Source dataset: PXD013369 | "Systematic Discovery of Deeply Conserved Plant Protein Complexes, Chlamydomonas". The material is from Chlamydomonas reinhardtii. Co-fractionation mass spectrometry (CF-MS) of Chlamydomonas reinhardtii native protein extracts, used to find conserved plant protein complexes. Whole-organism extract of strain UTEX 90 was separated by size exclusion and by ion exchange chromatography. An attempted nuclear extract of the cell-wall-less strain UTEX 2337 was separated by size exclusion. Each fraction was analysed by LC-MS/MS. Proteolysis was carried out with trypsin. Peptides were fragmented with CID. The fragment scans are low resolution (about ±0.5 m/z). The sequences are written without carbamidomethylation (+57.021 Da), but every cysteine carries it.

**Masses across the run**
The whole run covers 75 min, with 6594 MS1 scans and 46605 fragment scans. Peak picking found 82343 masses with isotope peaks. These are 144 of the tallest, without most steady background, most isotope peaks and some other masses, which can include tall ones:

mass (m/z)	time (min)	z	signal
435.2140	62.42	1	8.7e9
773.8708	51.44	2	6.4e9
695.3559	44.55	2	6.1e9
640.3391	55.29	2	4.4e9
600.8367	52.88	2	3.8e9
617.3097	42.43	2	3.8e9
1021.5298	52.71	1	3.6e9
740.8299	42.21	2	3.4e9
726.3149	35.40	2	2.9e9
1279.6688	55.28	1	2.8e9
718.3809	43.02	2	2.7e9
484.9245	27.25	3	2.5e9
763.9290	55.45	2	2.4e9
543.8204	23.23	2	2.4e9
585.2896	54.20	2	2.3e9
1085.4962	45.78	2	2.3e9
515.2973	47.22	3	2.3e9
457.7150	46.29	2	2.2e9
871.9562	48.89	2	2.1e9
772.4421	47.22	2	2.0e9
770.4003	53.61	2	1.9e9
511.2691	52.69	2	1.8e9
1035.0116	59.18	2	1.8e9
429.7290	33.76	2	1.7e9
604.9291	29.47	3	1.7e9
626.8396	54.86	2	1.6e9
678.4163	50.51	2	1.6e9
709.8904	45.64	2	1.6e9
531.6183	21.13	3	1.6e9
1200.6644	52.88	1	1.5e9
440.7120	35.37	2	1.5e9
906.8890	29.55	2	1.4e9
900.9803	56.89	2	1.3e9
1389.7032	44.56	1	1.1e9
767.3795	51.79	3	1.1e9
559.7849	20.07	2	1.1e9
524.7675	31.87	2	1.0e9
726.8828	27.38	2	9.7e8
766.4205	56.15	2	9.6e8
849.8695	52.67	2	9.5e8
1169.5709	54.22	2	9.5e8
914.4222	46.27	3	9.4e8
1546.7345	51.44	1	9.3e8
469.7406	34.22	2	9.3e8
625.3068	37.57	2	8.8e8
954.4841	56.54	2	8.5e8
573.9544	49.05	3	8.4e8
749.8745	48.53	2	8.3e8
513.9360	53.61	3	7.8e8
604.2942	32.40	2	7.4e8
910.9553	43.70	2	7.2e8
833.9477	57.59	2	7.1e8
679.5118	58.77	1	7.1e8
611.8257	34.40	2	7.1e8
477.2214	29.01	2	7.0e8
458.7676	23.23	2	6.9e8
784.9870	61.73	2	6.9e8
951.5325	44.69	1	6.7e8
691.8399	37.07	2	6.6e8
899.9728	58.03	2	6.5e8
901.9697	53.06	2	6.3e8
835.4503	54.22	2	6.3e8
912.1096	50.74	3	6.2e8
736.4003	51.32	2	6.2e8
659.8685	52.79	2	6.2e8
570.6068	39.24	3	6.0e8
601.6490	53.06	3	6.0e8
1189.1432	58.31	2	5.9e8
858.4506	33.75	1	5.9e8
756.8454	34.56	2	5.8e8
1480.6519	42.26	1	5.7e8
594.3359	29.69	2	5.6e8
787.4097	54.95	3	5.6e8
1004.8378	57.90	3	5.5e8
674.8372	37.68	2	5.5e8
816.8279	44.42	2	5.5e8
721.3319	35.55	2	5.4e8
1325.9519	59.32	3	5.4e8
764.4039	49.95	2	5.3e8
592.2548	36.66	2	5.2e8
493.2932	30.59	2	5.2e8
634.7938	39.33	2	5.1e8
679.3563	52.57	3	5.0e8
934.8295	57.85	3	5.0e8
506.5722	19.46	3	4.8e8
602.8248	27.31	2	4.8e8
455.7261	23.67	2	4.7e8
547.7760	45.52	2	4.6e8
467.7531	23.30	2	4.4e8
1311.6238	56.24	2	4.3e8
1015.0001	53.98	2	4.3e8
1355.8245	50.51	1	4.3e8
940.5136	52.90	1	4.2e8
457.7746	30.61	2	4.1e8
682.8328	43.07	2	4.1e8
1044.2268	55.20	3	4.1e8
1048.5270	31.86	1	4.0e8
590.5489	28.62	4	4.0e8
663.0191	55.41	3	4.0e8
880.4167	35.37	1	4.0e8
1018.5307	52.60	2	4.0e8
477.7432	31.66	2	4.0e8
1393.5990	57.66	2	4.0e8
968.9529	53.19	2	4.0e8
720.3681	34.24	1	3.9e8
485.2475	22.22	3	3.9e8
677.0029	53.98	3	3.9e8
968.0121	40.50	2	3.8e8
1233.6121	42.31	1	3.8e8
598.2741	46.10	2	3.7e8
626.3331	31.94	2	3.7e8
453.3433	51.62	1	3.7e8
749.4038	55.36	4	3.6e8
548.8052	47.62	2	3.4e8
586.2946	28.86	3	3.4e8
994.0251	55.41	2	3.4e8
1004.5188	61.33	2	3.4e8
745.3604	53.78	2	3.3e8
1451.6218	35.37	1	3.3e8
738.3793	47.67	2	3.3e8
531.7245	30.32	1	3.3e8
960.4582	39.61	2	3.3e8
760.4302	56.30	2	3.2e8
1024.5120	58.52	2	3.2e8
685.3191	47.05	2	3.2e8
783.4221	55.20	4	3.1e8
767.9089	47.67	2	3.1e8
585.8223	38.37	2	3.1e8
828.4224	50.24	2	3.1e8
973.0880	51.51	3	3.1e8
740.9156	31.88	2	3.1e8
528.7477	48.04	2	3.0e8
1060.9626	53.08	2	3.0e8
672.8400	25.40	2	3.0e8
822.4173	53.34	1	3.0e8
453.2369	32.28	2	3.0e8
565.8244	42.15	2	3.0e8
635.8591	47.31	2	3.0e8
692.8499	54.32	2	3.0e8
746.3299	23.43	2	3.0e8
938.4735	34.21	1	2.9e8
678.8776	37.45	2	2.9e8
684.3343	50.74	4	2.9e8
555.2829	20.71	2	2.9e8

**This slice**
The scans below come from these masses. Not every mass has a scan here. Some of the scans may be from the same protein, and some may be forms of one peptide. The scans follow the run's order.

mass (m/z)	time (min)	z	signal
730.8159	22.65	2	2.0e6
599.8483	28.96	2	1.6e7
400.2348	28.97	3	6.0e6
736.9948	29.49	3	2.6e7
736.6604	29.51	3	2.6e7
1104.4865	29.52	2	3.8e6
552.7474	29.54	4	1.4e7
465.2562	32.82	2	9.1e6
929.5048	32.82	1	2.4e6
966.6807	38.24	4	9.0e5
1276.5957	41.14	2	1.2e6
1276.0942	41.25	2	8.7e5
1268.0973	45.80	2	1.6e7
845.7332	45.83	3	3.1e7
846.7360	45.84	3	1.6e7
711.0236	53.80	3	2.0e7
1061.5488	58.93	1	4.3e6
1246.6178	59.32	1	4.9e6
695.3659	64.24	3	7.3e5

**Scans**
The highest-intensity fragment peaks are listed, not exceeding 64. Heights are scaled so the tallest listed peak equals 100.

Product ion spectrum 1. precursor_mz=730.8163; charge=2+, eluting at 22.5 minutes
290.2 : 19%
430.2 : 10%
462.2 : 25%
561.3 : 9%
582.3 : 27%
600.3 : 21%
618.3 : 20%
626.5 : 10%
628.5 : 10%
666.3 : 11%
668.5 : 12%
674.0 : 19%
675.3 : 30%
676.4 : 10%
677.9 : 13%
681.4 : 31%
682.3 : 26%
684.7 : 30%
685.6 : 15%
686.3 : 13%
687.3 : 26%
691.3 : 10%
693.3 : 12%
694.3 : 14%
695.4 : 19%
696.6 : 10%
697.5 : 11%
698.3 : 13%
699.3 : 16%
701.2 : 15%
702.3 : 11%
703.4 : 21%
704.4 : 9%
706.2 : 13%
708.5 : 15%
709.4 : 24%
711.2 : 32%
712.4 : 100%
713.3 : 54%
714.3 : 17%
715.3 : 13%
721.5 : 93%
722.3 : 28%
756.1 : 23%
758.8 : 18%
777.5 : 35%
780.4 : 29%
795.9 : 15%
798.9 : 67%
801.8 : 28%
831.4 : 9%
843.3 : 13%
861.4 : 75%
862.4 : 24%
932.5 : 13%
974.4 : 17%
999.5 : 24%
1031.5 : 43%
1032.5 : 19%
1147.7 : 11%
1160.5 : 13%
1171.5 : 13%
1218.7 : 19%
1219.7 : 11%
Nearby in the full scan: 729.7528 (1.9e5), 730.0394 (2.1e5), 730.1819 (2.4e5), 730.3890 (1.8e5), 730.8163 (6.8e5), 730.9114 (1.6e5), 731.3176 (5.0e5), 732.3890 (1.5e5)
Best match: GGGEEGLEGGGVGDDR
Probability correct: 99%
Next best: none found
Protein: FAD-binding PCMH-type domain-containing protein (CHLRE_08g370550v5, A0A2K3DH85)
What each peak is:
290.2 : 19% <y2>
430.2 : 10% <b5>
462.2 : 25% <y4>
561.3 : 9% <y5>
582.3 : 27% <b7-H2O>
600.3 : 21% <b7>
618.3 : 20% <y6>
626.5 : 10% <?>
628.5 : 10% <?>
666.3 : 11% <?>
668.5 : 12% <?>
674.0 : 19% <y14++>
675.3 : 30% <y7>
676.4 : 10% <y7 M+1>
677.9 : 13% <?>
681.4 : 31% <?>
682.3 : 26% <?>
684.7 : 30% <?>
685.6 : 15% <?>
686.3 : 13% <?>
687.3 : 26% <?>
691.3 : 10% <?>
693.3 : 12% <?>
694.3 : 14% <?>
695.4 : 19% <?>
696.6 : 10% <?>
697.5 : 11% <?>
698.3 : 13% <?>
699.3 : 16% <?>
701.2 : 15% <?>
702.3 : 11% <?>
703.4 : 21% <?>
704.4 : 9% <?>
706.2 : 13% <?>
708.5 : 15% <?>
709.4 : 24% <?>
711.2 : 32% <?>
712.4 : 100% <?>
713.3 : 54% <?>
714.3 : 17% <?>
715.3 : 13% <?>
721.5 : 93% <parent-H2O++>
722.3 : 28% <?>
756.1 : 23% <?>
758.8 : 18% <?>
777.5 : 35% <?>
780.4 : 29% <?>
795.9 : 15% <?>
798.9 : 67% <?>
801.8 : 28% <?>
831.4 : 9% <?>
843.3 : 13% <b10>
861.4 : 75% <y9>
862.4 : 24% <y9 M+1>
932.5 : 13% <?>
974.4 : 17% <y10>
999.5 : 24% <b12>
1031.5 : 43% <y11>
1032.5 : 19% <y11 M+1>
1147.7 : 11% <?>
1160.5 : 13% <y12>
1171.5 : 13% <b14>
1218.7 : 19% <?>
1219.7 : 11% <?>

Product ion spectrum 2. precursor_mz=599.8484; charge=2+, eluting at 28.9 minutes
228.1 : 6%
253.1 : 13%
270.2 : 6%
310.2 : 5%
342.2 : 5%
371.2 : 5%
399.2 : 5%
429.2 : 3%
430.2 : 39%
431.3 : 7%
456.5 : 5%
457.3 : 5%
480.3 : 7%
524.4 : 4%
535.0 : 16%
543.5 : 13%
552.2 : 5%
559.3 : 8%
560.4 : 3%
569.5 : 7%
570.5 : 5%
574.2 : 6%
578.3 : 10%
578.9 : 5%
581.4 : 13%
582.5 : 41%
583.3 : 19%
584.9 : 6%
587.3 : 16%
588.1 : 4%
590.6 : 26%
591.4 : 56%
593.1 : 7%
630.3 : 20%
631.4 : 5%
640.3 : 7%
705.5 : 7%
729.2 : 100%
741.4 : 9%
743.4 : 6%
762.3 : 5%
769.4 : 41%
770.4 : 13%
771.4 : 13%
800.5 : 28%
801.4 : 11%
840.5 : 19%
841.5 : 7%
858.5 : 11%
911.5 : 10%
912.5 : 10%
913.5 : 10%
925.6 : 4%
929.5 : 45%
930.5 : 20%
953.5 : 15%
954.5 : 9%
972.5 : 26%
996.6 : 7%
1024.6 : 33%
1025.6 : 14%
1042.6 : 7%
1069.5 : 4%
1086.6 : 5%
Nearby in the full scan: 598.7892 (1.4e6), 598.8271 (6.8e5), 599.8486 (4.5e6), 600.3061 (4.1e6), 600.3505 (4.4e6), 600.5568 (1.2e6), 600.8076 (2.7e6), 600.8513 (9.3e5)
Best match: LREGIAEALAR
Probability correct: 99%
Next best: none found
Protein: FAD-binding PCMH-type domain-containing protein (CHLRE_08g370550v5, A0A2K3DH85)
What each peak is:
228.1 : 6% <y2-H2O>
253.1 : 13% <b2-NH3>
270.2 : 6% <b2>
310.2 : 5% <?>
342.2 : 5% <y3-NH3>
371.2 : 5% <a3>
399.2 : 5% <b3>
429.2 : 3% <?>
430.2 : 39% <y4>
431.3 : 7% <y4 M+1>
456.5 : 5% <?>
457.3 : 5% <?>
480.3 : 7% <?>
524.4 : 4% <?>
535.0 : 16% <?>
543.5 : 13% <y10++>
552.2 : 5% <?>
559.3 : 8% <y5>
560.4 : 3% <y5 M+1>
569.5 : 7% <b5>
570.5 : 5% <?>
574.2 : 6% <?>
578.3 : 10% <?>
578.9 : 5% <?>
581.4 : 13% <?>
582.5 : 41% <?>
583.3 : 19% <?>
584.9 : 6% <?>
587.3 : 16% <?>
588.1 : 4% <?>
590.6 : 26% <?>
591.4 : 56% <?>
593.1 : 7% <?>
630.3 : 20% <y6>
631.4 : 5% <y6 M+1>
640.3 : 7% <b6>
705.5 : 7% <?>
729.2 : 100% <?>
741.4 : 9% <a7>
743.4 : 6% <y7>
762.3 : 5% <?>
769.4 : 41% <b7>
770.4 : 13% <b7 M+1>
771.4 : 13% <?>
800.5 : 28% <y8>
801.4 : 11% <y8 M+1>
840.5 : 19% <b8>
841.5 : 7% <b8 M+1>
858.5 : 11% <?>
911.5 : 10% <y9-H2O>
912.5 : 10% <?>
913.5 : 10% <?>
925.6 : 4% <a9>
929.5 : 45% <y9>
930.5 : 20% <y9 M+1>
953.5 : 15% <b9>
954.5 : 9% <b9 M+1>
972.5 : 26% <?>
996.6 : 7% <a10>
1024.6 : 33% <b10>
1025.6 : 14% <b10 M+1>
1042.6 : 7% <?>
1069.5 : 4% <?>
1086.6 : 5% <?>

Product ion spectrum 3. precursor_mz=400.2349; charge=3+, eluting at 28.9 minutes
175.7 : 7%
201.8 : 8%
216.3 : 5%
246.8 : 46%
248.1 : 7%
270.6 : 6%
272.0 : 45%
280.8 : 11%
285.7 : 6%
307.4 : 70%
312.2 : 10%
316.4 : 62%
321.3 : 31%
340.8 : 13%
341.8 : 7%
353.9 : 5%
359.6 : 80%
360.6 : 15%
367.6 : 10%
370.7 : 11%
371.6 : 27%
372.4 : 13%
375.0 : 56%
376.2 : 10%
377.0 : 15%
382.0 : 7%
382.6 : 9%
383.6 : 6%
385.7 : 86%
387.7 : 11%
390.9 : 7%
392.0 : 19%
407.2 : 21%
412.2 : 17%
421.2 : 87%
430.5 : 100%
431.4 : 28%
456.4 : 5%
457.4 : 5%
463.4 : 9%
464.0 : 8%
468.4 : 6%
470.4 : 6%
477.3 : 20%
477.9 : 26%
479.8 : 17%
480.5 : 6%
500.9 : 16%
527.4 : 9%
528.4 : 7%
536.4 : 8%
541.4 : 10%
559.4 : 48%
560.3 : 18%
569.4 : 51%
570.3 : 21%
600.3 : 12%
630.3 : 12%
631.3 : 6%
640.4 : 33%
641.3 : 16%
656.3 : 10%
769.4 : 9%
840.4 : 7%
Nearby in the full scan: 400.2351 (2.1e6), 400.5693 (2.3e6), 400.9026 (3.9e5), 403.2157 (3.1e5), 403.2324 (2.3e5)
Same neutral mass as scan 2, at another charge and at about the same time. The peaks in common include that scan's b5, b6, b7, b8, y4, y5 and y6.
Best match: LREGIAEALAR
Probability correct: 99%
Next best: none found
Protein: FAD-binding PCMH-type domain-containing protein (CHLRE_08g370550v5, A0A2K3DH85)
What each peak is:
175.7 : 7% <?>
201.8 : 8% <?>
216.3 : 5% <?>
246.8 : 46% <?>
248.1 : 7% <?>
270.6 : 6% <?>
272.0 : 45% <?>
280.8 : 11% <?>
285.7 : 6% <?>
307.4 : 70% <?>
312.2 : 10% <?>
316.4 : 62% <?>
321.3 : 31% <?>
340.8 : 13% <?>
341.8 : 7% <?>
353.9 : 5% <?>
359.6 : 80% <?>
360.6 : 15% <?>
367.6 : 10% <?>
370.7 : 11% <?>
371.6 : 27% <?>
372.4 : 13% <?>
375.0 : 56% <?>
376.2 : 10% <?>
377.0 : 15% <?>
382.0 : 7% <?>
382.6 : 9% <?>
383.6 : 6% <?>
385.7 : 86% <b7++>
387.7 : 11% <?>
390.9 : 7% <?>
392.0 : 19% <?>
407.2 : 21% <?>
412.2 : 17% <?>
421.2 : 87% <b8++>
430.5 : 100% <y4>
431.4 : 28% <y4 M+1>
456.4 : 5% <?>
457.4 : 5% <?>
463.4 : 9% <?>
464.0 : 8% <?>
468.4 : 6% <b9-H2O++>
470.4 : 6% <?>
477.3 : 20% <b9++>
477.9 : 26% <?>
479.8 : 17% <?>
480.5 : 6% <?>
500.9 : 16% <?>
527.4 : 9% <?>
528.4 : 7% <?>
536.4 : 8% <?>
541.4 : 10% <y5-H2O or a5>
559.4 : 48% <y5>
560.3 : 18% <y5 M+1>
569.4 : 51% <b5>
570.3 : 21% <b5 M+1>
600.3 : 12% <?>
630.3 : 12% <y6>
631.3 : 6% <y6 M+1>
640.4 : 33% <b6>
641.3 : 16% <b6 M+1>
656.3 : 10% <?>
769.4 : 9% <b7>
840.4 : 7% <b8>

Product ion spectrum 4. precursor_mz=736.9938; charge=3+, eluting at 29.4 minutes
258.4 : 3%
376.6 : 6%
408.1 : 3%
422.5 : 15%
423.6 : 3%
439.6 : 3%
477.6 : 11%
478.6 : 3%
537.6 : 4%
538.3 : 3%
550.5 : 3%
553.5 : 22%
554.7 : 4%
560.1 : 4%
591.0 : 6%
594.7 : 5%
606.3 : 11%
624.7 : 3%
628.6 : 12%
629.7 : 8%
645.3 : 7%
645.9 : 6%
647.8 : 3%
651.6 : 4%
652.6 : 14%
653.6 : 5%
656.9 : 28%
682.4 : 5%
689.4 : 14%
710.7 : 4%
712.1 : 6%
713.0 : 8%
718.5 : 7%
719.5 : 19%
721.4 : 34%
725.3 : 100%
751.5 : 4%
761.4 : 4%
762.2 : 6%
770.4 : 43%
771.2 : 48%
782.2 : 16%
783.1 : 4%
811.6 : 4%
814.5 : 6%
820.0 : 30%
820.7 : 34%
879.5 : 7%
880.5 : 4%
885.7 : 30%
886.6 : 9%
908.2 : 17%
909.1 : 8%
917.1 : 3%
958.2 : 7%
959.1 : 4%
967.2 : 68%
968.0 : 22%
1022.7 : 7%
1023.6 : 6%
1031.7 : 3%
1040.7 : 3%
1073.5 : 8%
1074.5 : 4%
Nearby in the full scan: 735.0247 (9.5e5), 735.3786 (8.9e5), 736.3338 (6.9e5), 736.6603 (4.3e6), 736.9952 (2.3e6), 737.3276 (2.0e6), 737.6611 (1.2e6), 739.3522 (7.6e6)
Best match: QFYMVVETHGSDADHDTQK with an M+1 precursor
Probability correct: 95%
Next best: none found
Protein: FAD-binding PCMH-type domain-containing protein (CHLRE_08g370550v5, A0A2K3DH85)
What each peak is:
258.4 : 3% <?>
376.6 : 6% <?>
408.1 : 3% <?>
422.5 : 15% <?>
423.6 : 3% <?>
439.6 : 3% <?>
477.6 : 11% <?>
478.6 : 3% <?>
537.6 : 4% <?>
538.3 : 3% <?>
550.5 : 3% <?>
553.5 : 22% <?>
554.7 : 4% <?>
560.1 : 4% <?>
591.0 : 6% <?>
594.7 : 5% <?>
606.3 : 11% <?>
624.7 : 3% <?>
628.6 : 12% <?>
629.7 : 8% <?>
645.3 : 7% <?>
645.9 : 6% <?>
647.8 : 3% <?>
651.6 : 4% <?>
652.6 : 14% <?>
653.6 : 5% <?>
656.9 : 28% <?>
682.4 : 5% <?>
689.4 : 14% <?>
710.7 : 4% <?>
712.1 : 6% <?>
713.0 : 8% <?>
718.5 : 7% <?>
719.5 : 19% <?>
721.4 : 34% <?>
725.3 : 100% <?>
751.5 : 4% <?>
761.4 : 4% <?>
762.2 : 6% <?>
770.4 : 43% <y14++>
771.2 : 48% <?>
782.2 : 16% <b14-H2O++ or b14-NH3++>
783.1 : 4% <?>
811.6 : 4% <?>
814.5 : 6% <y7>
820.0 : 30% <y15++>
820.7 : 34% <?>
879.5 : 7% <b7-H2O>
880.5 : 4% <b7-H2O M+1>
885.7 : 30% <y16++>
886.6 : 9% <?>
908.2 : 17% <?>
909.1 : 8% <?>
917.1 : 3% <b16++>
958.2 : 7% <?>
959.1 : 4% <?>
967.2 : 68% <y17++ or b17++>
968.0 : 22% <?>
1022.7 : 7% <?>
1023.6 : 6% <?>
1031.7 : 3% <?>
1040.7 : 3% <y18++>
1073.5 : 8% <y10>
1074.5 : 4% <y10 M+1>

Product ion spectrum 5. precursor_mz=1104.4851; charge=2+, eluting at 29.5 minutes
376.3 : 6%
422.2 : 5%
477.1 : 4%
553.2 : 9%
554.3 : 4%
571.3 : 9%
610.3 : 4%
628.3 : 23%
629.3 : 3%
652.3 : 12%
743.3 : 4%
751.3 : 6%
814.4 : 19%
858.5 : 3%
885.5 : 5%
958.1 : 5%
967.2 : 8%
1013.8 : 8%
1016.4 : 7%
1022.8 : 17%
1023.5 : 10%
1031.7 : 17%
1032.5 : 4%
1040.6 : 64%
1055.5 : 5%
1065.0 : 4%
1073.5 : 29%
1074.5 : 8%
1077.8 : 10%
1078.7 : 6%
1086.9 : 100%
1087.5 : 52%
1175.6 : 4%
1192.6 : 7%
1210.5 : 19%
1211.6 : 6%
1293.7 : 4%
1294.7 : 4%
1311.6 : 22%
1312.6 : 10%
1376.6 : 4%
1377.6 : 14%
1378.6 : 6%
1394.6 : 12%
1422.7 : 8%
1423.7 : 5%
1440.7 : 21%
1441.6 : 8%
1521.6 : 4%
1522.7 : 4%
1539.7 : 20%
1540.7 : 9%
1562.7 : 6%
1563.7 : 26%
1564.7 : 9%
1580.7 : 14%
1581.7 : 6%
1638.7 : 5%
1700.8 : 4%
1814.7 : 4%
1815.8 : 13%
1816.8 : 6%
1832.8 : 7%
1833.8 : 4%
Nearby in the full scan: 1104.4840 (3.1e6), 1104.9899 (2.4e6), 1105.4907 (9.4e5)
Best match: QFYMVVETHGSDADHDTQK
Probability correct: 99%
Next best: none found
Protein: FAD-binding PCMH-type domain-containing protein (CHLRE_08g370550v5, A0A2K3DH85)
What each peak is:
376.3 : 6% <y3>
422.2 : 5% <b3-NH3>
477.1 : 4% <?>
553.2 : 9% <b4-NH3>
554.3 : 4% <b4-NH3 M+1>
571.3 : 9% <?>
610.3 : 4% <y5-H2O>
628.3 : 23% <y5>
629.3 : 3% <y5 M+1>
652.3 : 12% <b5-NH3>
743.3 : 4% <y6>
751.3 : 6% <b6-NH3>
814.4 : 19% <y7>
858.5 : 3% <?>
885.5 : 5% <y16++>
958.1 : 5% <y17-H2O++>
967.2 : 8% <y17++>
1013.8 : 8% <?>
1016.4 : 7% <y9>
1022.8 : 17% <?>
1023.5 : 10% <?>
1031.7 : 17% <b18++ or y18-H2O++>
1032.5 : 4% <?>
1040.6 : 64% <y18++>
1055.5 : 5% <y10-H2O>
1065.0 : 4% <?>
1073.5 : 29% <y10>
1074.5 : 8% <y10 M+1>
1077.8 : 10% <?>
1078.7 : 6% <?>
1086.9 : 100% <?>
1087.5 : 52% <?>
1175.6 : 4% <b10-NH3>
1192.6 : 7% <?>
1210.5 : 19% <y11>
1211.6 : 6% <y11 M+1>
1293.7 : 4% <y12-H2O>
1294.7 : 4% <?>
1311.6 : 22% <y12>
1312.6 : 10% <y12 M+1>
1376.6 : 4% <b12-H2O>
1377.6 : 14% <b12-NH3>
1378.6 : 6% <b12-NH3 M+1>
1394.6 : 12% <b12>
1422.7 : 8% <y13-H2O>
1423.7 : 5% <y13-H2O M+1>
1440.7 : 21% <y13>
1441.6 : 8% <y13 M+1>
1521.6 : 4% <y14-H2O>
1522.7 : 4% <y14-NH3>
1539.7 : 20% <y14>
1540.7 : 9% <y14 M+1>
1562.7 : 6% <b14-H2O>
1563.7 : 26% <b14-NH3>
1564.7 : 9% <b14-NH3 M+1>
1580.7 : 14% <b14>
1581.7 : 6% <b14 M+1>
1638.7 : 5% <y15>
1700.8 : 4% <b15-NH3>
1814.7 : 4% <b16-H2O>
1815.8 : 13% <b16-NH3>
1816.8 : 6% <b16-NH3 M+1>
1832.8 : 7% <b16>
1833.8 : 4% <b16 M+1>

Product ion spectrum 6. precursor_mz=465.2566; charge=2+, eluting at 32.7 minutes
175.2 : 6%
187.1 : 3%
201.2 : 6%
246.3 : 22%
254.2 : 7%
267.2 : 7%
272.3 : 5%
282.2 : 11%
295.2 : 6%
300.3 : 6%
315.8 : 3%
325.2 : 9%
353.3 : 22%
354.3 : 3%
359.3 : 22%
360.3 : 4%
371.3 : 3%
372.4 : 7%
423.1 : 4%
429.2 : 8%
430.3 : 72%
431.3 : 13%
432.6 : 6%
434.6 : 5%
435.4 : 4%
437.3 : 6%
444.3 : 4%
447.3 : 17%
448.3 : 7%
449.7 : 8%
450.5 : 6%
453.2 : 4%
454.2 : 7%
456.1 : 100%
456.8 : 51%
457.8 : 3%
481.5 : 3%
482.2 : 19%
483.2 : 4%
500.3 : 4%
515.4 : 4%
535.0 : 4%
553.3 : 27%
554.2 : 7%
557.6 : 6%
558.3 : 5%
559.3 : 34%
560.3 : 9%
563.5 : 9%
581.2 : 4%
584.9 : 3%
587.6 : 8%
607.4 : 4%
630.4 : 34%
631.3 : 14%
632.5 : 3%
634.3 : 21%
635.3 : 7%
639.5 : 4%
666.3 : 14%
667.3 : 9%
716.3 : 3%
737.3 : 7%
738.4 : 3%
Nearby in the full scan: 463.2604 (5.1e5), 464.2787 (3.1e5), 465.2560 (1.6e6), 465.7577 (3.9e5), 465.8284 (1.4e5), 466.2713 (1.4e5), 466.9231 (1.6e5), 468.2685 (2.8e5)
Against scan 2, this peptide measures about 269.18 Da lighter. Recurring here: scan 2's y4, y5 and y6. Shifted by that mass: that scan's b5 to 300.3 (b3 here), b6 to 371.3 (b4 here), b7 to 500.3 (b5 here).
Best match: EGIAEALAR
Probability correct: 99%
Next best: none found
Protein: FAD-binding PCMH-type domain-containing protein (CHLRE_08g370550v5, A0A2K3DH85)
What each peak is:
175.2 : 6% <y1>
187.1 : 3% <b2>
201.2 : 6% <?>
246.3 : 22% <y2>
254.2 : 7% <?>
267.2 : 7% <?>
272.3 : 5% <?>
282.2 : 11% <b3-H2O>
295.2 : 6% <?>
300.3 : 6% <b3>
315.8 : 3% <?>
325.2 : 9% <?>
353.3 : 22% <b4-H2O>
354.3 : 3% <b4-H2O M+1>
359.3 : 22% <y3>
360.3 : 4% <y3 M+1>
371.3 : 3% <b4>
372.4 : 7% <?>
423.1 : 4% <?>
429.2 : 8% <?>
430.3 : 72% <y4>
431.3 : 13% <y4 M+1>
432.6 : 6% <?>
434.6 : 5% <?>
435.4 : 4% <?>
437.3 : 6% <?>
444.3 : 4% <?>
447.3 : 17% <?>
448.3 : 7% <?>
449.7 : 8% <?>
450.5 : 6% <?>
453.2 : 4% <?>
454.2 : 7% <?>
456.1 : 100% <parent-H2O++>
456.8 : 51% <?>
457.8 : 3% <?>
481.5 : 3% <?>
482.2 : 19% <b5-H2O>
483.2 : 4% <b5-H2O M+1>
500.3 : 4% <b5>
515.4 : 4% <?>
535.0 : 4% <?>
553.3 : 27% <b6-H2O>
554.2 : 7% <b6-H2O M+1>
557.6 : 6% <?>
558.3 : 5% <?>
559.3 : 34% <y5>
560.3 : 9% <y5 M+1>
563.5 : 9% <?>
581.2 : 4% <?>
584.9 : 3% <?>
587.6 : 8% <?>
607.4 : 4% <?>
630.4 : 34% <y6>
631.3 : 14% <y6 M+1>
632.5 : 3% <?>
634.3 : 21% <?>
635.3 : 7% <?>
639.5 : 4% <?>
666.3 : 14% <b7-H2O>
667.3 : 9% <?>
716.3 : 3% <?>
737.3 : 7% <b8-H2O>
738.4 : 3% <b8-H2O M+1>

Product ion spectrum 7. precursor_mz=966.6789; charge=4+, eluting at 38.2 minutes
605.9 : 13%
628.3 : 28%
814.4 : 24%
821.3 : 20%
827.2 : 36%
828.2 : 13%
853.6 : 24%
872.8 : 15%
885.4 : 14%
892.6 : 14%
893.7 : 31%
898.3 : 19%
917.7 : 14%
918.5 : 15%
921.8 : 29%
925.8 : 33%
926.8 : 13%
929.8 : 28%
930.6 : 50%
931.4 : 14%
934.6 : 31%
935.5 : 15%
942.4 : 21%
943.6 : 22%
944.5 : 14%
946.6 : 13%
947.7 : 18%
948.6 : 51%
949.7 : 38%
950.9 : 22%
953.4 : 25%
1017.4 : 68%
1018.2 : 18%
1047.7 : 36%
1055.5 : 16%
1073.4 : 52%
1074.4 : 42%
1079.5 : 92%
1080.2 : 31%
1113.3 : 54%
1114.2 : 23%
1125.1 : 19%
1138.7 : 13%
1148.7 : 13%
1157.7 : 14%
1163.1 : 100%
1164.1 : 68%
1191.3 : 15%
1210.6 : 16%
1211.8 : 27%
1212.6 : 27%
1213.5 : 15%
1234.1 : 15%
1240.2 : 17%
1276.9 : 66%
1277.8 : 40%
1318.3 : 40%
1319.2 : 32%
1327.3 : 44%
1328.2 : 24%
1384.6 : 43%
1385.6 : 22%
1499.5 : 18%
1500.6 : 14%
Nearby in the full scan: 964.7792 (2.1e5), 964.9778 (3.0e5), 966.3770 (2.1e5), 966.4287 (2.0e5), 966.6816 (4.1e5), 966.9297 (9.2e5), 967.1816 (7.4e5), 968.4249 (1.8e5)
Best match: GRGGGEEGLEGGGVGDDRQFYMVVETHGSDADHDTQK with an M+1 precursor
Probability correct: 85%
Next best: other (prob. 15%)
Protein: FAD-binding PCMH-type domain-containing protein (CHLRE_08g370550v5, A0A2K3DH85)
What each peak is:
605.9 : 13% <y11++>
628.3 : 28% <y5>
814.4 : 24% <y7>
821.3 : 20% <?>
827.2 : 36% <y21+++>
828.2 : 13% <?>
853.6 : 24% <?>
872.8 : 15% <?>
885.4 : 14% <y16++ or b26+++>
892.6 : 14% <b19++>
893.7 : 31% <?>
898.3 : 19% <?>
917.7 : 14% <y24+++>
918.5 : 15% <?>
921.8 : 29% <?>
925.8 : 33% <?>
926.8 : 13% <?>
929.8 : 28% <?>
930.6 : 50% <?>
931.4 : 14% <?>
934.6 : 31% <?>
935.5 : 15% <?>
942.4 : 21% <b10>
943.6 : 22% <?>
944.5 : 14% <?>
946.6 : 13% <?>
947.7 : 18% <?>
948.6 : 51% <?>
949.7 : 38% <?>
950.9 : 22% <?>
953.4 : 25% <?>
1017.4 : 68% <b30+++ or y28+++>
1018.2 : 18% <?>
1047.7 : 36% <b21++>
1055.5 : 16% <y10-H2O or y29+++>
1073.4 : 52% <y10>
1074.4 : 42% <y10 M+1>
1079.5 : 92% <b32+++>
1080.2 : 31% <?>
1113.3 : 54% <b22++>
1114.2 : 23% <?>
1125.1 : 19% <?>
1138.7 : 13% <?>
1148.7 : 13% <?>
1157.7 : 14% <?>
1163.1 : 100% <?>
1164.1 : 68% <?>
1191.3 : 15% <?>
1210.6 : 16% <y11>
1211.8 : 27% <?>
1212.6 : 27% <b14>
1213.5 : 15% <b14 M+1>
1234.1 : 15% <?>
1240.2 : 17% <y21++>
1276.9 : 66% <b25++>
1277.8 : 40% <?>
1318.3 : 40% <?>
1319.2 : 32% <?>
1327.3 : 44% <b26++>
1328.2 : 24% <?>
1384.6 : 43% <b16>
1385.6 : 22% <b16 M+1>
1499.5 : 18% <b17>
1500.6 : 14% <b17 M+1>

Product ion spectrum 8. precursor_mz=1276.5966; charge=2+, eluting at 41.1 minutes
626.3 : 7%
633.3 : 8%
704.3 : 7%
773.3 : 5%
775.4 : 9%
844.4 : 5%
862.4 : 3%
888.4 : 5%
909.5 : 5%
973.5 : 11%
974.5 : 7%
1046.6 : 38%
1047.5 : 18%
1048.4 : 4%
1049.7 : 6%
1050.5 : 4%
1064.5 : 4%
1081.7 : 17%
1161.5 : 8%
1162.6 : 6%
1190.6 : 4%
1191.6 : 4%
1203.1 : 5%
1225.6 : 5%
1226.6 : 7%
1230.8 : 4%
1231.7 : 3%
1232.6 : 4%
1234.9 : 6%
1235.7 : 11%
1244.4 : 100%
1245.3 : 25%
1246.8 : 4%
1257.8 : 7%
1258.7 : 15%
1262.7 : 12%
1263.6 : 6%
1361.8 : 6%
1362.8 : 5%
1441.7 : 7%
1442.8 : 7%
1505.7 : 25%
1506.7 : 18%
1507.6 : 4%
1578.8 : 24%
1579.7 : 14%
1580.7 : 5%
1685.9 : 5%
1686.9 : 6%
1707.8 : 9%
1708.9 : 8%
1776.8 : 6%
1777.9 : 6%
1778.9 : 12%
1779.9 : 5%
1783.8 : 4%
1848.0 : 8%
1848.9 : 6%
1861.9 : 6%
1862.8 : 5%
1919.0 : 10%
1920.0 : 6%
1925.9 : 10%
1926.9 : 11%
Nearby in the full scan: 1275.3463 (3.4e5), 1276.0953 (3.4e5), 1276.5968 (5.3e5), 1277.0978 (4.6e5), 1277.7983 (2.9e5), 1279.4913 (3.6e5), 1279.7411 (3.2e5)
Best match: FLEHVM[+15.9949]AEGCVTDGTLAASEAQAK with an M+1 precursor
Probability correct: 99%
Next best: none found
Protein: FAD-binding PCMH-type domain-containing protein (CHLRE_08g370550v5, A0A2K3DH85)
What each peak is:
626.3 : 7% <b5>
633.3 : 8% <y6>
704.3 : 7% <y7>
773.3 : 5% <b6>
775.4 : 9% <y8>
844.4 : 5% <b7>
862.4 : 3% <?>
888.4 : 5% <y9>
909.5 : 5% <?>
973.5 : 11% <b8>
974.5 : 7% <b8 M+1>
1046.6 : 38% <y11>
1047.5 : 18% <y11 M+1>
1048.4 : 4% <?>
1049.7 : 6% <?>
1050.5 : 4% <?>
1064.5 : 4% <?>
1081.7 : 17% <y21++>
1161.5 : 8% <y12>
1162.6 : 6% <?>
1190.6 : 4% <b10>
1191.6 : 4% <b10 M+1>
1203.1 : 5% <?>
1225.6 : 5% <?>
1226.6 : 7% <?>
1230.8 : 4% <?>
1231.7 : 3% <?>
1232.6 : 4% <?>
1234.9 : 6% <?>
1235.7 : 11% <?>
1244.4 : 100% <?>
1245.3 : 25% <?>
1246.8 : 4% <?>
1257.8 : 7% <?>
1258.7 : 15% <?>
1262.7 : 12% <y13>
1263.6 : 6% <y13 M+1>
1361.8 : 6% <y14>
1362.8 : 5% <y14 M+1>
1441.7 : 7% <?>
1442.8 : 7% <?>
1505.7 : 25% <b13>
1506.7 : 18% <b13 M+1>
1507.6 : 4% <?>
1578.8 : 24% <y16>
1579.7 : 14% <y16 M+1>
1580.7 : 5% <?>
1685.9 : 5% <?>
1686.9 : 6% <?>
1707.8 : 9% <y17>
1708.9 : 8% <y17 M+1>
1776.8 : 6% <b16>
1777.9 : 6% <b16 M+1>
1778.9 : 12% <y18>
1779.9 : 5% <y18 M+1>
1783.8 : 4% <?>
1848.0 : 8% <b17>
1848.9 : 6% <b17 M+1>
1861.9 : 6% <?>
1862.8 : 5% <?>
1919.0 : 10% <b18>
1920.0 : 6% <b18 M+1>
1925.9 : 10% <y19>
1926.9 : 11% <y19 M+1>

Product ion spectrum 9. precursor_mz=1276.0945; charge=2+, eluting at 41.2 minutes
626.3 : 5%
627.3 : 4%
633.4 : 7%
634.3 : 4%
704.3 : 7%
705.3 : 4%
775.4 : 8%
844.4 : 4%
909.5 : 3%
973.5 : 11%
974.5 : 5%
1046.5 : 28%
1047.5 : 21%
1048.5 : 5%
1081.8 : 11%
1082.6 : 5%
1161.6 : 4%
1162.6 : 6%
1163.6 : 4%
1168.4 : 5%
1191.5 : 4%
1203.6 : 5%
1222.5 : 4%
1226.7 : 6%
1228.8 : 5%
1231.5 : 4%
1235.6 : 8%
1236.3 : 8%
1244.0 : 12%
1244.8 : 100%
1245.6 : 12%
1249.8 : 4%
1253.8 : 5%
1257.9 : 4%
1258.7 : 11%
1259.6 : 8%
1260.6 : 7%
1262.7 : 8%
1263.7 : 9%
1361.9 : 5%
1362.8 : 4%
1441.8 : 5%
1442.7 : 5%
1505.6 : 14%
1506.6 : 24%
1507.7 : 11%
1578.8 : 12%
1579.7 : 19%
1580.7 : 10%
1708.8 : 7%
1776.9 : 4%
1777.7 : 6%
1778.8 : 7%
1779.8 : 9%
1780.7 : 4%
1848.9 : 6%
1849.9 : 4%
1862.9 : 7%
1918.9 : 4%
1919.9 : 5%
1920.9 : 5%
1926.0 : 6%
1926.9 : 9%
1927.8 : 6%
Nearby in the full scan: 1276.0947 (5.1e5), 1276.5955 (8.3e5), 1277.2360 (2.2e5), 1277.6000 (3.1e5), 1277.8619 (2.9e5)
Best match: FLEHVM[+15.9949]AEGCVTDGTLAASEAQAK
Probability correct: 99%
Next best: none found
Protein: FAD-binding PCMH-type domain-containing protein (CHLRE_08g370550v5, A0A2K3DH85)
What each peak is:
626.3 : 5% <b5>
627.3 : 4% <?>
633.4 : 7% <y6>
634.3 : 4% <y6 M+1>
704.3 : 7% <y7>
705.3 : 4% <y7 M+1>
775.4 : 8% <y8>
844.4 : 4% <b7>
909.5 : 3% <?>
973.5 : 11% <b8>
974.5 : 5% <b8 M+1>
1046.5 : 28% <y11>
1047.5 : 21% <y11 M+1>
1048.5 : 5% <?>
1081.8 : 11% <y21++>
1082.6 : 5% <?>
1161.6 : 4% <y12>
1162.6 : 6% <?>
1163.6 : 4% <?>
1168.4 : 5% <?>
1191.5 : 4% <?>
1203.6 : 5% <?>
1222.5 : 4% <?>
1226.7 : 6% <?>
1228.8 : 5% <?>
1231.5 : 4% <?>
1235.6 : 8% <?>
1236.3 : 8% <?>
1244.0 : 12% <?>
1244.8 : 100% <?>
1245.6 : 12% <?>
1249.8 : 4% <?>
1253.8 : 5% <?>
1257.9 : 4% <?>
1258.7 : 11% <?>
1259.6 : 8% <?>
1260.6 : 7% <?>
1262.7 : 8% <y13>
1263.7 : 9% <?>
1361.9 : 5% <?>
1362.8 : 4% <?>
1441.8 : 5% <?>
1442.7 : 5% <?>
1505.6 : 14% <b13>
1506.6 : 24% <?>
1507.7 : 11% <?>
1578.8 : 12% <y16>
1579.7 : 19% <?>
1580.7 : 10% <?>
1708.8 : 7% <?>
1776.9 : 4% <b16>
1777.7 : 6% <?>
1778.8 : 7% <?>
1779.8 : 9% <?>
1780.7 : 4% <?>
1848.9 : 6% <?>
1849.9 : 4% <?>
1862.9 : 7% <?>
1918.9 : 4% <b18>
1919.9 : 5% <b18 M+1>
1920.9 : 5% <?>
1926.0 : 6% <y19>
1926.9 : 9% <y19 M+1>
1927.8 : 6% <?>

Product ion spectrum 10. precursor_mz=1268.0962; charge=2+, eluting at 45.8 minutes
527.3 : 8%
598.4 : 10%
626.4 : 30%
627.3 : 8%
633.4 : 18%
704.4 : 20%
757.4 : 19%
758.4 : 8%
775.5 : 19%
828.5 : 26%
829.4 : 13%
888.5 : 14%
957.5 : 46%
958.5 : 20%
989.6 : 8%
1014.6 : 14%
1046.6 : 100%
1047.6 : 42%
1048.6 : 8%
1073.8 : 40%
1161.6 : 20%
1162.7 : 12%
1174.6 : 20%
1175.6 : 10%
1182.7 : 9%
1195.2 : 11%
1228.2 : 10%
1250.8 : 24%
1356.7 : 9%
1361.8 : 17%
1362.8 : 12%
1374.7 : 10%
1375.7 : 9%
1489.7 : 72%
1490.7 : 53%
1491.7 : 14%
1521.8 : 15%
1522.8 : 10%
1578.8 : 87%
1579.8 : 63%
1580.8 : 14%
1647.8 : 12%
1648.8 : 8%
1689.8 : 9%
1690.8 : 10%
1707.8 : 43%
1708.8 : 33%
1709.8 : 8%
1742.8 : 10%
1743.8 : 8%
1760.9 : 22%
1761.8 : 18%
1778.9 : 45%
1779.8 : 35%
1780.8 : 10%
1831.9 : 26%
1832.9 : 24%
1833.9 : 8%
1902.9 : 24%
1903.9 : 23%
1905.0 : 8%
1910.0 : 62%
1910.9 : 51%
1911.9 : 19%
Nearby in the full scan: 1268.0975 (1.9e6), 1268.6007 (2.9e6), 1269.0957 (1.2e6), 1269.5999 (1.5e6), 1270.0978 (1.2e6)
Against scan 9, this peptide measures about 16.00 Da lighter. Shared peaks include that scan's b5, y6, y7, y8, y11, y12 and y16. Moved by the same mass: that scan's b7 to 828.5, b8 to 957.5, b13 to 1489.7, b16 to 1760.9, b18 to 1902.9.
Best match: FLEHVMAEGCVTDGTLAASEAQAK
Probability correct: 99%
Next best: none found
Protein: FAD-binding PCMH-type domain-containing protein (CHLRE_08g370550v5, A0A2K3DH85)
What each peak is:
527.3 : 8% <b4>
598.4 : 10% <a5>
626.4 : 30% <b5>
627.3 : 8% <b5 M+1>
633.4 : 18% <y6>
704.4 : 20% <y7>
757.4 : 19% <b6>
758.4 : 8% <?>
775.5 : 19% <y8>
828.5 : 26% <b7>
829.4 : 13% <b7 M+1>
888.5 : 14% <y9>
957.5 : 46% <b8>
958.5 : 20% <b8 M+1>
989.6 : 8% <y10>
1014.6 : 14% <b9>
1046.6 : 100% <y11>
1047.6 : 42% <y11 M+1>
1048.6 : 8% <?>
1073.8 : 40% <y21++>
1161.6 : 20% <y12>
1162.7 : 12% <y12 M+1>
1174.6 : 20% <b10>
1175.6 : 10% <b10 M+1>
1182.7 : 9% <?>
1195.2 : 11% <?>
1228.2 : 10% <?>
1250.8 : 24% <?>
1356.7 : 9% <b12-H2O>
1361.8 : 17% <y14>
1362.8 : 12% <y14 M+1>
1374.7 : 10% <b12>
1375.7 : 9% <b12 M+1>
1489.7 : 72% <b13>
1490.7 : 53% <b13 M+1>
1491.7 : 14% <?>
1521.8 : 15% <y15>
1522.8 : 10% <y15 M+1>
1578.8 : 87% <y16>
1579.8 : 63% <y16 M+1>
1580.8 : 14% <?>
1647.8 : 12% <b15>
1648.8 : 8% <b15 M+1>
1689.8 : 9% <y17-H2O>
1690.8 : 10% <y17-H2O M+1>
1707.8 : 43% <y17>
1708.8 : 33% <y17 M+1>
1709.8 : 8% <?>
1742.8 : 10% <b16-H2O>
1743.8 : 8% <?>
1760.9 : 22% <b16>
1761.8 : 18% <?>
1778.9 : 45% <y18>
1779.8 : 35% <y18 M+1>
1780.8 : 10% <?>
1831.9 : 26% <b17>
1832.9 : 24% <b17 M+1>
1833.9 : 8% <?>
1902.9 : 24% <b18>
1903.9 : 23% <b18 M+1>
1905.0 : 8% <?>
1910.0 : 62% <y19>
1910.9 : 51% <y19 M+1>
1911.9 : 19% <?>

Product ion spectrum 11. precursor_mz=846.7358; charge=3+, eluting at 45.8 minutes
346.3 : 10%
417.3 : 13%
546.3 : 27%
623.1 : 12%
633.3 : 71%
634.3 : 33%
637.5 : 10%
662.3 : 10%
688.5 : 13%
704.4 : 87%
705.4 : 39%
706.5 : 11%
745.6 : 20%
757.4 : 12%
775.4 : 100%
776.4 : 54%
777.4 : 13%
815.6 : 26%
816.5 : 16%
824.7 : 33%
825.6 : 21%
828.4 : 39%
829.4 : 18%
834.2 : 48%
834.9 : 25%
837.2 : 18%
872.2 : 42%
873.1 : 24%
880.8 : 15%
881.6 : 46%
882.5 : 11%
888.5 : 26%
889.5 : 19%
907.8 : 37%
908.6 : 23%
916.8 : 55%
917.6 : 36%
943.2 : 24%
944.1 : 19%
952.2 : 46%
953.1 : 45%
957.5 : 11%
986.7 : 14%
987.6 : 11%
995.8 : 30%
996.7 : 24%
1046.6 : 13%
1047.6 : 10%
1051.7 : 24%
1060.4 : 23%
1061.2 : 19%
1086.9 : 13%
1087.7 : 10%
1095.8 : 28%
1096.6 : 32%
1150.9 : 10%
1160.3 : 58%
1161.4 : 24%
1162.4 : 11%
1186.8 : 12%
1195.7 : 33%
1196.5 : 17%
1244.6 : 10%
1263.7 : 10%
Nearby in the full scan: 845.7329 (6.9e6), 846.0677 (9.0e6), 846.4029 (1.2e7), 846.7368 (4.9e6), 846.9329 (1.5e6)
Best match: FLEHVMAEGCVTDGTLAASEAQAK with an M+3 precursor
Probability correct: 99%
Next best: none found
Protein: FAD-binding PCMH-type domain-containing protein (CHLRE_08g370550v5, A0A2K3DH85)
What each peak is:
346.3 : 10% <y3>
417.3 : 13% <y4>
546.3 : 27% <y5>
623.1 : 12% <?>
633.3 : 71% <y6>
634.3 : 33% <y6 M+1>
637.5 : 10% <b11++>
662.3 : 10% <?>
688.5 : 13% <?>
704.4 : 87% <y7>
705.4 : 39% <y7 M+1>
706.5 : 11% <?>
745.6 : 20% <b13++>
757.4 : 12% <b6>
775.4 : 100% <y8>
776.4 : 54% <y8 M+1>
777.4 : 13% <?>
815.6 : 26% <b15-H2O++>
816.5 : 16% <?>
824.7 : 33% <b15++>
825.6 : 21% <?>
828.4 : 39% <b7>
829.4 : 18% <b7 M+1>
834.2 : 48% <?>
834.9 : 25% <?>
837.2 : 18% <?>
872.2 : 42% <?>
873.1 : 24% <?>
880.8 : 15% <?>
881.6 : 46% <?>
882.5 : 11% <?>
888.5 : 26% <y9>
889.5 : 19% <y9 M+1>
907.8 : 37% <?>
908.6 : 23% <?>
916.8 : 55% <b17++>
917.6 : 36% <?>
943.2 : 24% <?>
944.1 : 19% <?>
952.2 : 46% <b18++>
953.1 : 45% <?>
957.5 : 11% <b8>
986.7 : 14% <?>
987.6 : 11% <?>
995.8 : 30% <b19++>
996.7 : 24% <?>
1046.6 : 13% <y11>
1047.6 : 10% <y11 M+1>
1051.7 : 24% <?>
1060.4 : 23% <?>
1061.2 : 19% <?>
1086.9 : 13% <?>
1087.7 : 10% <?>
1095.8 : 28% <b21++>
1096.6 : 32% <?>
1150.9 : 10% <?>
1160.3 : 58% <?>
1161.4 : 24% <?>
1162.4 : 11% <?>
1186.8 : 12% <?>
1195.7 : 33% <?>
1196.5 : 17% <?>
1244.6 : 10% <y13-H2O>
1263.7 : 10% <?>

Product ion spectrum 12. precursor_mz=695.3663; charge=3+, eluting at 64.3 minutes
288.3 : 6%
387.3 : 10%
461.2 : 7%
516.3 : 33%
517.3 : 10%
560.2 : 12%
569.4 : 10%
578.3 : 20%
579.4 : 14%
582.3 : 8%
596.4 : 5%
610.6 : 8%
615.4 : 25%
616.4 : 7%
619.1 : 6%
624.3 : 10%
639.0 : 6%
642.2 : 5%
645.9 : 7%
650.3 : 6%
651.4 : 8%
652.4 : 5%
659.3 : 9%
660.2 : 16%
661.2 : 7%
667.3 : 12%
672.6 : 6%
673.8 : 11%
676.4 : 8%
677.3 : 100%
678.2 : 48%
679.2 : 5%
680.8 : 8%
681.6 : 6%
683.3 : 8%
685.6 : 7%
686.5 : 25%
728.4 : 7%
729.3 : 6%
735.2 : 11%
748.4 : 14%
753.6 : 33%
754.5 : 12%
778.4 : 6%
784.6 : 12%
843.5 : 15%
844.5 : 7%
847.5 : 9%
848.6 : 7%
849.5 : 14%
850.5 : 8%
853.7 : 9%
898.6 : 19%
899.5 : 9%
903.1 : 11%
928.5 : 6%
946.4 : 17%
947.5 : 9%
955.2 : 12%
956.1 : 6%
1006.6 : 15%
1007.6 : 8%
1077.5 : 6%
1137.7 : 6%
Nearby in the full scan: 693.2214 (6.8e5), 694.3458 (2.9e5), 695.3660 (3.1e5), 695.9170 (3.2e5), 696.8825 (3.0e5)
Best match: YDVSLPTAVMYDLVEVLR with an M+1 precursor
Probability correct: 99%
Next best: none found
Protein: FAD-binding PCMH-type domain-containing protein (CHLRE_08g370550v5, A0A2K3DH85)
What each peak is:
288.3 : 6% <y2>
387.3 : 10% <y3>
461.2 : 7% <?>
516.3 : 33% <y4>
517.3 : 10% <y4 M+1>
560.2 : 12% <b5-H2O>
569.4 : 10% <y9++>
578.3 : 20% <b5>
579.4 : 14% <?>
582.3 : 8% <?>
596.4 : 5% <?>
610.6 : 8% <?>
615.4 : 25% <y5>
616.4 : 7% <y5 M+1>
619.1 : 6% <y10++>
624.3 : 10% <?>
639.0 : 6% <?>
642.2 : 5% <?>
645.9 : 7% <?>
650.3 : 6% <?>
651.4 : 8% <?>
652.4 : 5% <?>
659.3 : 9% <?>
660.2 : 16% <?>
661.2 : 7% <?>
667.3 : 12% <?>
672.6 : 6% <?>
673.8 : 11% <?>
676.4 : 8% <?>
677.3 : 100% <?>
678.2 : 48% <?>
679.2 : 5% <?>
680.8 : 8% <?>
681.6 : 6% <?>
683.3 : 8% <?>
685.6 : 7% <?>
686.5 : 25% <?>
728.4 : 7% <y6>
729.3 : 6% <?>
735.2 : 11% <b13++>
748.4 : 14% <a7>
753.6 : 33% <y13++>
754.5 : 12% <?>
778.4 : 6% <?>
784.6 : 12% <b14++>
843.5 : 15% <y7>
844.5 : 7% <?>
847.5 : 9% <b8>
848.6 : 7% <?>
849.5 : 14% <?>
850.5 : 8% <?>
853.7 : 9% <y15++>
898.6 : 19% <b16++>
899.5 : 9% <?>
903.1 : 11% <y16++>
928.5 : 6% <b9-H2O>
946.4 : 17% <b9>
947.5 : 9% <b9 M+1>
955.2 : 12% <b17++>
956.1 : 6% <?>
1006.6 : 15% <y8>
1007.6 : 8% <y8 M+1>
1077.5 : 6% <b10>
1137.7 : 6% <y9>

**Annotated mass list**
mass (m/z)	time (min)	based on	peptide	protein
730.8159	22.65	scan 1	GGGEEGLEGGGVGDDR	FAD-binding PCMH-type domain-containing protein (A0A2K3DH85)
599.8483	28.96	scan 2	LREGIAEALAR	FAD-binding PCMH-type domain-containing protein (A0A2K3DH85)
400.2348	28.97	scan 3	LREGIAEALAR	FAD-binding PCMH-type domain-containing protein (A0A2K3DH85)
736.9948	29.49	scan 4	QFYMVVETHGSDADHDTQK with an M+1 precursor	FAD-binding PCMH-type domain-containing protein (A0A2K3DH85)
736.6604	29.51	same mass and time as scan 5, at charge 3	QFYMVVETHGSDADHDTQK	FAD-binding PCMH-type domain-containing protein (A0A2K3DH85)
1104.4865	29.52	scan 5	QFYMVVETHGSDADHDTQK	FAD-binding PCMH-type domain-containing protein (A0A2K3DH85)
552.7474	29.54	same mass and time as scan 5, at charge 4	QFYMVVETHGSDADHDTQK	FAD-binding PCMH-type domain-containing protein (A0A2K3DH85)
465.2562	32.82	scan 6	EGIAEALAR	FAD-binding PCMH-type domain-containing protein (A0A2K3DH85)
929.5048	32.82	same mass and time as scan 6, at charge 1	EGIAEALAR	FAD-binding PCMH-type domain-containing protein (A0A2K3DH85)
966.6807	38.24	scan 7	GRGGGEEGLEGGGVGDDRQFYMVVETHGSDADHDTQK with an M+1 precursor	FAD-binding PCMH-type domain-containing protein (A0A2K3DH85)
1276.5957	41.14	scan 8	FLEHVM[+15.9949]AEGCVTDGTLAASEAQAK with an M+1 precursor	FAD-binding PCMH-type domain-containing protein (A0A2K3DH85)
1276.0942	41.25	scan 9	FLEHVM[+15.9949]AEGCVTDGTLAASEAQAK	FAD-binding PCMH-type domain-containing protein (A0A2K3DH85)
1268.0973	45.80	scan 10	FLEHVMAEGCVTDGTLAASEAQAK	FAD-binding PCMH-type domain-containing protein (A0A2K3DH85)
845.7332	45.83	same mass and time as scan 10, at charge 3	FLEHVMAEGCVTDGTLAASEAQAK	FAD-binding PCMH-type domain-containing protein (A0A2K3DH85)
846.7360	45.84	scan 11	FLEHVMAEGCVTDGTLAASEAQAK with an M+3 precursor	FAD-binding PCMH-type domain-containing protein (A0A2K3DH85)
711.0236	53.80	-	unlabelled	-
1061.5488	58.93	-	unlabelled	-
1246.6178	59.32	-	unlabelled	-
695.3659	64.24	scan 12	YDVSLPTAVMYDLVEVLR with an M+1 precursor	FAD-binding PCMH-type domain-containing protein (A0A2K3DH85)

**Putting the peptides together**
- Scans 1, 2, 3, 4, 5, 6, 7, 8, 9, 10, 11 and 12: 7 peptides of FAD-binding PCMH-type domain-containing protein (CHLRE_08g370550v5, A0A2K3DH85). These scans cover residues 355-391, 395-418, 423-433 and 440-457 of its 596 residues.